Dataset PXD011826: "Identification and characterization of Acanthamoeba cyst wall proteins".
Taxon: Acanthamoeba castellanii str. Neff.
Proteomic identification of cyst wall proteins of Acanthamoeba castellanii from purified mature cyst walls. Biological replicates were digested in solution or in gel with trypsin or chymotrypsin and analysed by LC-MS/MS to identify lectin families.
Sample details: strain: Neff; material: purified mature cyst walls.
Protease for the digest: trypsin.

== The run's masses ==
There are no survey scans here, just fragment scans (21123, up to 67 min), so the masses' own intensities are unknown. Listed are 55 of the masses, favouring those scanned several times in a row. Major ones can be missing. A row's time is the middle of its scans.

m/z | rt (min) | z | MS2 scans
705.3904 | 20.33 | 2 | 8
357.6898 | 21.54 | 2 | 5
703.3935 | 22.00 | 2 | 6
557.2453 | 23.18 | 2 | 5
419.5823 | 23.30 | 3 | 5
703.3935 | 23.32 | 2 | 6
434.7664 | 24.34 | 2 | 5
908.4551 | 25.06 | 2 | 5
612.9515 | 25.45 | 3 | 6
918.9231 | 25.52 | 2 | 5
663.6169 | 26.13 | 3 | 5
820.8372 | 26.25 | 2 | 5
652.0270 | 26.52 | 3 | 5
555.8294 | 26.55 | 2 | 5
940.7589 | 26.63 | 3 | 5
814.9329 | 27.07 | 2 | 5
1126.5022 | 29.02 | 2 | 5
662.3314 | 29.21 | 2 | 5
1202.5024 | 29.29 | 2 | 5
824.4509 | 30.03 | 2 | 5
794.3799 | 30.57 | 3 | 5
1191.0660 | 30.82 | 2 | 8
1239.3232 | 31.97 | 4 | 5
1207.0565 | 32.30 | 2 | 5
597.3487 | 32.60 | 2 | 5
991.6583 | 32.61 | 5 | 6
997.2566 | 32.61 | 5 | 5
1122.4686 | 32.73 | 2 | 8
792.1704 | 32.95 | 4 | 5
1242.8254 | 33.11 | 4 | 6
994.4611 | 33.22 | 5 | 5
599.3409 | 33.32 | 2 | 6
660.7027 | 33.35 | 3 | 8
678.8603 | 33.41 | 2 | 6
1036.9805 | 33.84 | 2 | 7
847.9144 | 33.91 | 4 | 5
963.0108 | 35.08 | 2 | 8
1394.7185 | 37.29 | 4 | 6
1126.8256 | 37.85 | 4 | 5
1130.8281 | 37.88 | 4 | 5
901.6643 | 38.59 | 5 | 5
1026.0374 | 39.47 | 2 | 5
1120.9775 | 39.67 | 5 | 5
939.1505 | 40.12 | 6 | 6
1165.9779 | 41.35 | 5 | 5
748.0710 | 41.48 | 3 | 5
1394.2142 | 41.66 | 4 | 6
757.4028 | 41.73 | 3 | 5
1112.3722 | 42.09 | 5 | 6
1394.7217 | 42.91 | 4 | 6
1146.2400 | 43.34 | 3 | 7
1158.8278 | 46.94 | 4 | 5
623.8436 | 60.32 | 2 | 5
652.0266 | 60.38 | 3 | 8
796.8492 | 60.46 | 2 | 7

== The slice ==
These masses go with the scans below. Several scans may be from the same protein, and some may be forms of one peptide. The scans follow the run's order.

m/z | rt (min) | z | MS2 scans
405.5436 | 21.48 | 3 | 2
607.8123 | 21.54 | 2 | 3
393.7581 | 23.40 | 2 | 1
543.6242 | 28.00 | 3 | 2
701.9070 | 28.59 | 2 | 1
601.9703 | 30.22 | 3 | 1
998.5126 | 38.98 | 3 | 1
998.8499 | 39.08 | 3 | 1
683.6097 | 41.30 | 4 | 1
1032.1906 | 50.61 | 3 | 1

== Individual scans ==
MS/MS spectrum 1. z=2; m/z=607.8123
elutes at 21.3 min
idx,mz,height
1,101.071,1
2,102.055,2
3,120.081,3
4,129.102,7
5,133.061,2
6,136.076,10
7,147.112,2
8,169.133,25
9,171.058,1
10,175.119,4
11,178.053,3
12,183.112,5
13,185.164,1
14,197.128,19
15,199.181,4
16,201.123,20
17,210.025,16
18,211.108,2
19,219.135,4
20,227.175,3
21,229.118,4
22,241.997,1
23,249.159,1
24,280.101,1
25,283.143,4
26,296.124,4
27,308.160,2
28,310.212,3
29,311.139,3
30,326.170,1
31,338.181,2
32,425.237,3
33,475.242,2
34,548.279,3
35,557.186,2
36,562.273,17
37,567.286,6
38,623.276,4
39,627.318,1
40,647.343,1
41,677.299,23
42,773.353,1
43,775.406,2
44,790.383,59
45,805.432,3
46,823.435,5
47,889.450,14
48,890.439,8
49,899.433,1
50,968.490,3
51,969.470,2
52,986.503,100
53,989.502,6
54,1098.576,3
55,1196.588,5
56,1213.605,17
Fragment matches: 338.181 y(2), 475.242 y(3), 562.273 y(4), 677.299 y(5), 790.383 y(6), 889.450 y(7), 986.503 y(8), 229.118 b(2), 326.170 b(3), 425.237 b(4), 773.353 y(6)-NH3, 968.490 y(8)-H2O, 969.470 y(8)-NH3, 211.108 b(2)-H2O, 308.160 b(3)-H2O, 102.055 a(1), 201.123 a(2), 169.133 internal VP-CO, 197.128 internal VP, 310.212 internal PVL, 136.076 Y immonium
Candidate: EVPVLDSHRY
P(correct): 0.99
Protein: CsbD family protein (ACA1_062070, L8GWT9)

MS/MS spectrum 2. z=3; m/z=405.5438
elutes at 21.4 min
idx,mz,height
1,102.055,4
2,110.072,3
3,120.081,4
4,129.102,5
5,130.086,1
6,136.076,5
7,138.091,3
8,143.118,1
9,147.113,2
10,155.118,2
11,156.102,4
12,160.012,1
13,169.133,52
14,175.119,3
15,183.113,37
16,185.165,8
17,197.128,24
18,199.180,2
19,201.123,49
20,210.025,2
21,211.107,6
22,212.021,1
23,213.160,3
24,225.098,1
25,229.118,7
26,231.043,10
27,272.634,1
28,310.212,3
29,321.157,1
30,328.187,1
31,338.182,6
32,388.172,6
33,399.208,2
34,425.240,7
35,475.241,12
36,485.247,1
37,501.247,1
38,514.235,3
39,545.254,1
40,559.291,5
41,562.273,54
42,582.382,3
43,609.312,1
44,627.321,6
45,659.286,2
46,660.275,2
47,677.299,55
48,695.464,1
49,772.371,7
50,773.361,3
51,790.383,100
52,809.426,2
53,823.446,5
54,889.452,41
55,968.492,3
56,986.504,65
Same neutral mass as scan 1, in a different charge state and at about the same time. The peaks in common include scan 1's b(4), y(2), y(3), y(4), y(5), y(6), y(7) and y(8).
Fragment matches: 338.182 y(2), 475.241 y(3), 562.273 y(4), 677.299 y(5), 790.383 y(6), 889.452 y(7), 986.504 y(8), 229.118 b(2), 425.240 b(4), 321.157 y(2)-NH3, 272.634 y(4)-H2O++, 659.286 y(5)-H2O, 660.275 y(5)-NH3, 772.371 y(6)-H2O, 773.361 y(6)-NH3, 968.492 y(8)-H2O, 485.247 y(8)-NH3++, 211.107 b(2)-H2O, 102.055 a(1), 201.123 a(2), 169.133 internal VP-CO, 185.165 internal VL-CO, 197.128 internal VP, 213.160 internal VL, 225.098 internal SH, 310.212 internal PVL, 328.187 internal VLD, 110.072 H immonium, 136.076 Y immonium
Candidate: EVPVLDSHRY
P(correct): 0.99
Protein: CsbD family protein (ACA1_062070, L8GWT9)

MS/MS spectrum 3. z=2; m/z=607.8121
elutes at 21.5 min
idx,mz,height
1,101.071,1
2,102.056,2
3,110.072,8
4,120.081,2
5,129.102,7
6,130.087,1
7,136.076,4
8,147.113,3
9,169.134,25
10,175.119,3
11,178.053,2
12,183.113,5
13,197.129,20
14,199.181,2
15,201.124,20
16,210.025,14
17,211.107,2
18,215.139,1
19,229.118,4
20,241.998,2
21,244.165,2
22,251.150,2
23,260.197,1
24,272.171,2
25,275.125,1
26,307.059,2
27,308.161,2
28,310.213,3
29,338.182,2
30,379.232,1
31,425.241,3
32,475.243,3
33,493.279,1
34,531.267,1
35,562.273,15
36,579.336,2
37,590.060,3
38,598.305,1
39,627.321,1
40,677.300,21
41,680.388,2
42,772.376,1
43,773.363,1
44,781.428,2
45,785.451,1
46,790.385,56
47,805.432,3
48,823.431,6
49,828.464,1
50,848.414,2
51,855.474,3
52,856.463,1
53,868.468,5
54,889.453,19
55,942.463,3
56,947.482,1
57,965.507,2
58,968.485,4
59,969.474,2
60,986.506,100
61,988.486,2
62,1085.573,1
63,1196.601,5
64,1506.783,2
The same neutral mass as scan 2, at another charge and at about the same time. The peaks in common include that scan's b(4), y(2), y(3), y(4), y(5), y(6), y(7) and y(8).
Fragment matches: 338.182 y(2), 475.243 y(3), 562.273 y(4), 677.300 y(5), 790.385 y(6), 889.453 y(7), 986.506 y(8), 1085.573 y(9), 229.118 b(2), 425.241 b(4), 772.376 y(6)-H2O, 773.363 y(6)-NH3, 969.474 y(8)-NH3, 211.107 b(2)-H2O, 308.161 b(3)-H2O, 102.056 a(1), 201.124 a(2), 169.134 internal VP-CO, 197.129 internal VP, 310.213 internal PVL, 110.072 H immonium, 136.076 Y immonium
Candidate: EVPVLDSHRY
P(correct): 0.99
Protein: CsbD family protein (ACA1_062070, L8GWT9)

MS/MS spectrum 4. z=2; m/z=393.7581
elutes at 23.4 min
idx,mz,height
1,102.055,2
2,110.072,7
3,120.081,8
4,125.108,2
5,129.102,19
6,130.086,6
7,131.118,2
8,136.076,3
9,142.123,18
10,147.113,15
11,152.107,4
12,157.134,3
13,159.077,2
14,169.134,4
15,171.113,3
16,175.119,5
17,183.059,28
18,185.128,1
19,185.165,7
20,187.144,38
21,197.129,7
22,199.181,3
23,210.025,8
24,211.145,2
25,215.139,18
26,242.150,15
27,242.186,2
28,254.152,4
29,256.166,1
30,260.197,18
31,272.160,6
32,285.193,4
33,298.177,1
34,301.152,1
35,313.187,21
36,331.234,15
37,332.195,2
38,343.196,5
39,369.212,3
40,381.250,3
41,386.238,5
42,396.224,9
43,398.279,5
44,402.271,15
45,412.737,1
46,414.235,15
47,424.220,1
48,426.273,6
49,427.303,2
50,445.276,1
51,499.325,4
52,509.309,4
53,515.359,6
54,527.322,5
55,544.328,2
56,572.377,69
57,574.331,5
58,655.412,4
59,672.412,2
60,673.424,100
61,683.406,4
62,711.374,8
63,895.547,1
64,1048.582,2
Fragment matches: 147.113 y(1), 260.197 y(2), 331.234 y(3), 402.271 y(4), 515.359 y(5), 572.377 y(6), 673.424 y(7), 215.139 b(2), 272.160 b(3), 527.322 b(6), 129.102 y(1)-H2O, 130.086 y(1)-NH3, 242.186 y(2)-H2O, 655.412 y(7)-H2O, 197.129 b(2)-H2O, 254.152 b(3)-H2O, 509.309 b(6)-H2O, 187.144 a(2), 499.325 a(6), 157.134 internal LA-CO, 159.077 internal TG, 171.113 internal GL, 185.128 internal LA, 242.150 internal GLA, 256.166 internal LAA, 313.187 internal GLAA, 343.196 internal TGLA
Candidate: ITGLAALK
P(correct): 0.99
Protein: T-complex protein 1 subunit epsilon (ACA1_292900, L8HIH5)

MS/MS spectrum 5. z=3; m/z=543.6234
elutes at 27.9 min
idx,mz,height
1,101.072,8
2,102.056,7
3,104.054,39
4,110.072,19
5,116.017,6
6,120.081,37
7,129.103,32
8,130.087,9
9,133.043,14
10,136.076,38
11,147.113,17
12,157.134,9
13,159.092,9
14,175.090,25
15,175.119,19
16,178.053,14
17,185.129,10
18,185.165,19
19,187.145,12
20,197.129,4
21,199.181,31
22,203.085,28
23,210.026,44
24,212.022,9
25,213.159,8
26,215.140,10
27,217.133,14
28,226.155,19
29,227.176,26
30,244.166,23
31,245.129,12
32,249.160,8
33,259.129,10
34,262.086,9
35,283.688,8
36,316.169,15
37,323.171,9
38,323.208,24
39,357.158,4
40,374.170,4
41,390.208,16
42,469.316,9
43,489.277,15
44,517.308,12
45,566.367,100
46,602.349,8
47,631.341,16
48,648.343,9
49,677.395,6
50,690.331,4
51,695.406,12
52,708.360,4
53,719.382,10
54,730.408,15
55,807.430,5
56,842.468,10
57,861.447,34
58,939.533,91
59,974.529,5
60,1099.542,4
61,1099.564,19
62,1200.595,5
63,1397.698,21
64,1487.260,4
Fragment matches: 147.113 y(1), 244.166 y(2), 469.316 y(4), 566.367 y(5), 283.688 y(5)++, 695.406 y(6), 842.468 y(7), 939.533 y(8), 1099.564 y(9), 1200.595 y(10), 203.085 b(2), 316.169 b(3), 690.331 b(6), 129.103 y(1)-H2O, 130.087 y(1)-NH3, 226.155 y(2)-H2O, 677.395 y(6)-H2O, 648.343 y(11)-H2O++, 175.090 a(2), 157.134 internal AI-CO, 185.129 internal AI, 187.145 internal LT-CO, 197.129 internal LT-H2O, 199.181 internal IL-CO, 215.140 internal LT, 217.133 internal PF-CO, 227.176 internal IL, 245.129 internal PF, 262.086 internal TC[Carbamidomethyl], 323.208 internal PPK, 374.170 internal PFE, 102.056 E immonium, 104.054 M immonium, 120.081 F immonium, 133.043 C(cam) immonium
Candidate: MAILTC[Carbamidomethyl]PFEPPKPK
P(correct): 0.99
Protein: T-complex protein 1 subunit epsilon (ACA1_292900, L8HIH5)

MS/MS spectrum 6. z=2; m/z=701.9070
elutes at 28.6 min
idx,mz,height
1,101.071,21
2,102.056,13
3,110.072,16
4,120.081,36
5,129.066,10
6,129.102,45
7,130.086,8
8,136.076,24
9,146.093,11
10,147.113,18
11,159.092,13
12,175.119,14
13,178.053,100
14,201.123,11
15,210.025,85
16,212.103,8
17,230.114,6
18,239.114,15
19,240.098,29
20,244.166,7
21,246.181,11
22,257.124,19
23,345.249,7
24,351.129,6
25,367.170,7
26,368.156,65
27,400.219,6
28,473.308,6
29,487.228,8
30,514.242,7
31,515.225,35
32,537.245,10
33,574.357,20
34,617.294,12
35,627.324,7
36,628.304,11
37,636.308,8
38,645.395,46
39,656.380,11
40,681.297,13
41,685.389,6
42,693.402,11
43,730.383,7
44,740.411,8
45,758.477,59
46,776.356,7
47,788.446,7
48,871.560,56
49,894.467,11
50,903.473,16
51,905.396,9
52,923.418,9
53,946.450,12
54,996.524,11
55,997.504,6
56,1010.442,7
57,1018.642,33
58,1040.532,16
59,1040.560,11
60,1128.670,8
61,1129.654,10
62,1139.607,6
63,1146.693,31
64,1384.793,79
Fragment matches: 147.113 y(1), 246.181 y(2), 345.249 y(3), 473.308 y(4), 574.357 y(5), 645.395 y(6), 758.477 y(7), 871.560 y(8), 1018.642 y(9), 1146.693 y(10), 257.124 b(2), 129.102 y(1)-H2O, 130.086 y(1)-NH3, 1128.670 y(10)-H2O, 1129.654 y(10)-NH3, 239.114 b(2)-H2O, 240.098 b(2)-NH3, 367.170 b(3)-H2O, 368.156 b(3)-NH3, 514.242 b(4)-H2O, 515.225 b(4)-NH3, 627.324 b(5)-H2O, 628.304 b(5)-NH3, 740.411 b(6)-H2O, 1040.560 b(9)-H2O, 1139.607 b(10)-H2O, 101.071 a(1), 693.402 precursor-NH3++, 212.103 internal TQ-H2O, 230.114 internal TQ, 400.219 internal ATQV, 120.081 F immonium
Candidate: QQQFLLATQVVK
P(correct): 0.99
Protein: T-complex protein 1 subunit epsilon (ACA1_292900, L8HIH5)

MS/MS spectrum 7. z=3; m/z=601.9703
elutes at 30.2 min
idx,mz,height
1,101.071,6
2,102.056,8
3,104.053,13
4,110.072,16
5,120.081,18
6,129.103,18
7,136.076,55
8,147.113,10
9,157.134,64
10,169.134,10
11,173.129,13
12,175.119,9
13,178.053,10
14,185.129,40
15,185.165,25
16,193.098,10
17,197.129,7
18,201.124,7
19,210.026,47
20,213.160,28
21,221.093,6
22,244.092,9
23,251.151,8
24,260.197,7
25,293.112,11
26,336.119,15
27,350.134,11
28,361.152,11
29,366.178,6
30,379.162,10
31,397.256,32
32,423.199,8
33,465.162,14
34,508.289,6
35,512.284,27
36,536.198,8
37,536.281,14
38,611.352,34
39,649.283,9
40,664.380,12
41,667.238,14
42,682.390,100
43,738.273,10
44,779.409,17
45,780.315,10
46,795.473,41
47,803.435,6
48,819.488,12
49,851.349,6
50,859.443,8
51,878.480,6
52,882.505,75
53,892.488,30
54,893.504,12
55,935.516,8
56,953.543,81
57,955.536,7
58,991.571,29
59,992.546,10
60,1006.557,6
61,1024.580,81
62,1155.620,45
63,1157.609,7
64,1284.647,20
Fragment matches: 147.113 y(1), 260.197 y(2), 397.256 y(3), 512.284 y(4), 611.352 y(5), 682.390 y(6), 795.473 y(7), 882.505 y(8), 953.543 y(9), 1024.580 y(10), 1155.620 y(11), 185.129 b(2), 649.283 b(6), 129.103 y(1)-H2O, 664.380 y(6)-H2O, 157.134 a(2), 173.129 internal SI-CO, 193.098 internal GY-CO, 201.124 internal SI, 221.093 internal GY, 244.092 internal ADG, 251.151 internal HL, 293.112 internal YE, 336.119 internal DGY, 350.134 internal GYE, 361.152 internal MAAS, 366.178 internal DHL, 423.199 internal AVDH, 465.162 internal DGYE, 102.056 E immonium, 104.053 M immonium, 110.072 H immonium, 136.076 Y immonium
Candidate: IADGYEMAASIAVDHLK
P(correct): 0.99
Protein: T-complex protein 1 subunit epsilon (ACA1_292900, L8HIH5)

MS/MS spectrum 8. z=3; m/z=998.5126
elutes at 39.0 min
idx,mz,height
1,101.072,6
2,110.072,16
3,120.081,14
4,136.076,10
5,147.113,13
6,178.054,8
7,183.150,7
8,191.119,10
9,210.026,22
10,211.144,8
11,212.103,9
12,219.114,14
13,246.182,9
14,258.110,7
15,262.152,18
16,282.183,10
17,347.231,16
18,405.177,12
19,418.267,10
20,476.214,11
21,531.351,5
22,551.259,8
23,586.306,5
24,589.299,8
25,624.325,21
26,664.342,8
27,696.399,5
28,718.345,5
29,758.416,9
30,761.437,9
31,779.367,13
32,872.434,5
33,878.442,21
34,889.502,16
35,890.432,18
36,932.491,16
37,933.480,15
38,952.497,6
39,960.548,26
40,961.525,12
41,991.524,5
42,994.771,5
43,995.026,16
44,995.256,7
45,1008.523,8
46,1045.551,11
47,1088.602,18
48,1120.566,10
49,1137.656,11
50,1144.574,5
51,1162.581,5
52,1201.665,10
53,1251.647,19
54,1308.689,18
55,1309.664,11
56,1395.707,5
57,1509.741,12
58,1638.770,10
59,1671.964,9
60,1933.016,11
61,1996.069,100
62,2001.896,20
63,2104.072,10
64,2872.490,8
Fragment matches: 147.113 y(1), 246.182 y(2), 347.231 y(3), 418.267 y(4), 531.351 y(5), 761.437 y(7), 889.502 y(8), 960.548 y(9), 1088.602 y(10), 1251.647 y(11), 1308.689 y(12), 1395.707 y(13), 1509.741 y(14), 1638.770 y(15), 2104.072 y(20), 219.114 b(2), 405.177 b(4), 476.214 b(5), 589.299 b(6), 718.345 b(7), 890.432 b(9), 995.026 y(19)-H2O++, 191.119 a(2), 262.152 a(3), 183.150 internal PL-CO, 211.144 internal PL, 258.110 internal QE, 282.183 internal PLA, 101.072 Q immonium, 120.081 F immonium, 136.076 Y immonium
Candidate: AFADALEATPLALAENSGYQAQETLATVK
P(correct): 0.99
Protein: T-complex protein 1 subunit epsilon (ACA1_292900, L8HIH5)

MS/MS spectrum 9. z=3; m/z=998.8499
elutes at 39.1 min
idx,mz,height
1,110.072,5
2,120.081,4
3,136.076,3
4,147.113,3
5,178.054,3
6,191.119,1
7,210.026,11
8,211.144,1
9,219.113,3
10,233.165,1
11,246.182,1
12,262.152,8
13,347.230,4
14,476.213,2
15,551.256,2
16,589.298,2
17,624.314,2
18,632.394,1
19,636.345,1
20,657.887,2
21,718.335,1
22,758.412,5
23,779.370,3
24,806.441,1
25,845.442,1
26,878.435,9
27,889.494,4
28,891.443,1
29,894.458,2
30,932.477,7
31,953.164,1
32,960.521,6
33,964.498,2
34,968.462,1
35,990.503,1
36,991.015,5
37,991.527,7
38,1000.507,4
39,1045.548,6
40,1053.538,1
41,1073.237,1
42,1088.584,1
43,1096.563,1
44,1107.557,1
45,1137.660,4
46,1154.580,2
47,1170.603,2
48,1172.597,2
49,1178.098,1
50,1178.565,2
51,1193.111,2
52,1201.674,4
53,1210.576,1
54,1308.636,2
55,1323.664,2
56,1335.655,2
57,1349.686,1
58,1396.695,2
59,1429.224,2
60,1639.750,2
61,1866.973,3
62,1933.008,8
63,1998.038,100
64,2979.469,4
Fragment matches: 147.113 y(1), 246.182 y(2), 347.230 y(3), 632.394 y(6), 889.494 y(8), 960.521 y(9), 1088.584 y(10), 219.113 b(2), 476.213 b(5), 589.298 b(6), 718.335 b(7), 191.119 a(2), 262.152 a(3), 120.081 F immonium, 136.076 Y immonium
Candidate: AFADALEATPLALAENSGYQAQETLATVK as its M+1 isotope
P(correct): 0.80
Other possibilities: AFADALEATPLALAEN[Deamidated]SGYQAQETLATVK - 0.05
Protein: T-complex protein 1 subunit epsilon (ACA1_292900, L8HIH5)

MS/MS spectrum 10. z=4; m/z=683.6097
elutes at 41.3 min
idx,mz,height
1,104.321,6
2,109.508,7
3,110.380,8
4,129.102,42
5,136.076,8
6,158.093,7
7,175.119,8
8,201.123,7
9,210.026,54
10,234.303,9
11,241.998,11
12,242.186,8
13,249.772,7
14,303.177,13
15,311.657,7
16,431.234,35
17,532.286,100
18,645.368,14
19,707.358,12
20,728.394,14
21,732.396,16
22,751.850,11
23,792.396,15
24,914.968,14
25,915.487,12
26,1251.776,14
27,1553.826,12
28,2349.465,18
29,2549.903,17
Fragment matches: 175.119 y(1), 303.177 y(3), 431.234 y(4), 532.286 y(5), 645.368 y(6), 732.396 y(7), 242.186 b(2), 728.394 b(6), 792.396 b(13)++, 158.093 y(1)-NH3, 201.123 internal SL
Candidate: IKDLEEELDQLKELMATSLTQAGR
P(correct): 0.90
Protein: Calponin domain containing protein (ACA1_191880, L8GP96)

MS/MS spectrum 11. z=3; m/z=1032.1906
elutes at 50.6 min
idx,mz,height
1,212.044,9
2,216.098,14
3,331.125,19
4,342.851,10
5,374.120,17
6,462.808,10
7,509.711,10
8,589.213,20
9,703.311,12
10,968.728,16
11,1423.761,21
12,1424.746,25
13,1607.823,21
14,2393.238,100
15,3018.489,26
Fragment matches: 1423.761 y(13), 2393.238 y(24), 216.098 b(2), 331.125 b(3), 589.213 b(5), 374.120 internal DEE
Candidate: SQDEEIGDGTTGVVVLAGALLEHAESLLDR
P(correct): 0.60
Protein: T-complex protein 1 subunit epsilon (ACA1_292900, L8HIH5), if the peptide is right

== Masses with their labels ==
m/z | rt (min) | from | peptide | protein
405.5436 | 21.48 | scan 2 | EVPVLDSHRY | CsbD family protein (L8GWT9)
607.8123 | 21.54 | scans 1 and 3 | EVPVLDSHRY | CsbD family protein (L8GWT9)
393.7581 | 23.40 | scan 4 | ITGLAALK | T-complex protein 1 subunit epsilon (L8HIH5)
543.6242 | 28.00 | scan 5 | MAILTC[Carbamidomethyl]PFEPPKPK | T-complex protein 1 subunit epsilon (L8HIH5)
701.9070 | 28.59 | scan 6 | QQQFLLATQVVK | T-complex protein 1 subunit epsilon (L8HIH5)
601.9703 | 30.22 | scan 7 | IADGYEMAASIAVDHLK | T-complex protein 1 subunit epsilon (L8HIH5)
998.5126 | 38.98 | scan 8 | AFADALEATPLALAENSGYQAQETLATVK | T-complex protein 1 subunit epsilon (L8HIH5)
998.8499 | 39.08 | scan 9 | AFADALEATPLALAENSGYQAQETLATVK as its M+1 isotope (uncertain) | T-complex protein 1 subunit epsilon (L8HIH5)
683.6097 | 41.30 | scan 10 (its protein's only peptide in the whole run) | IKDLEEELDQLKELMATSLTQAGR | Calponin domain containing protein (L8GP96) (rests on one peptide)
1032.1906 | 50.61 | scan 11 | SQDEEIGDGTTGVVVLAGALLEHAESLLDR (uncertain) | T-complex protein 1 subunit epsilon (L8HIH5), if the peptide is right

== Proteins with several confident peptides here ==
- Scans 4, 5, 6, 7, 8 and 9: 5 peptides of T-complex protein 1 subunit epsilon (ACA1_292900, L8HIH5). These scans cover residues 24-31, 129-145, 238-251, 440-468 and 504-515 of its 530 residues. Scan 11 may belong here too.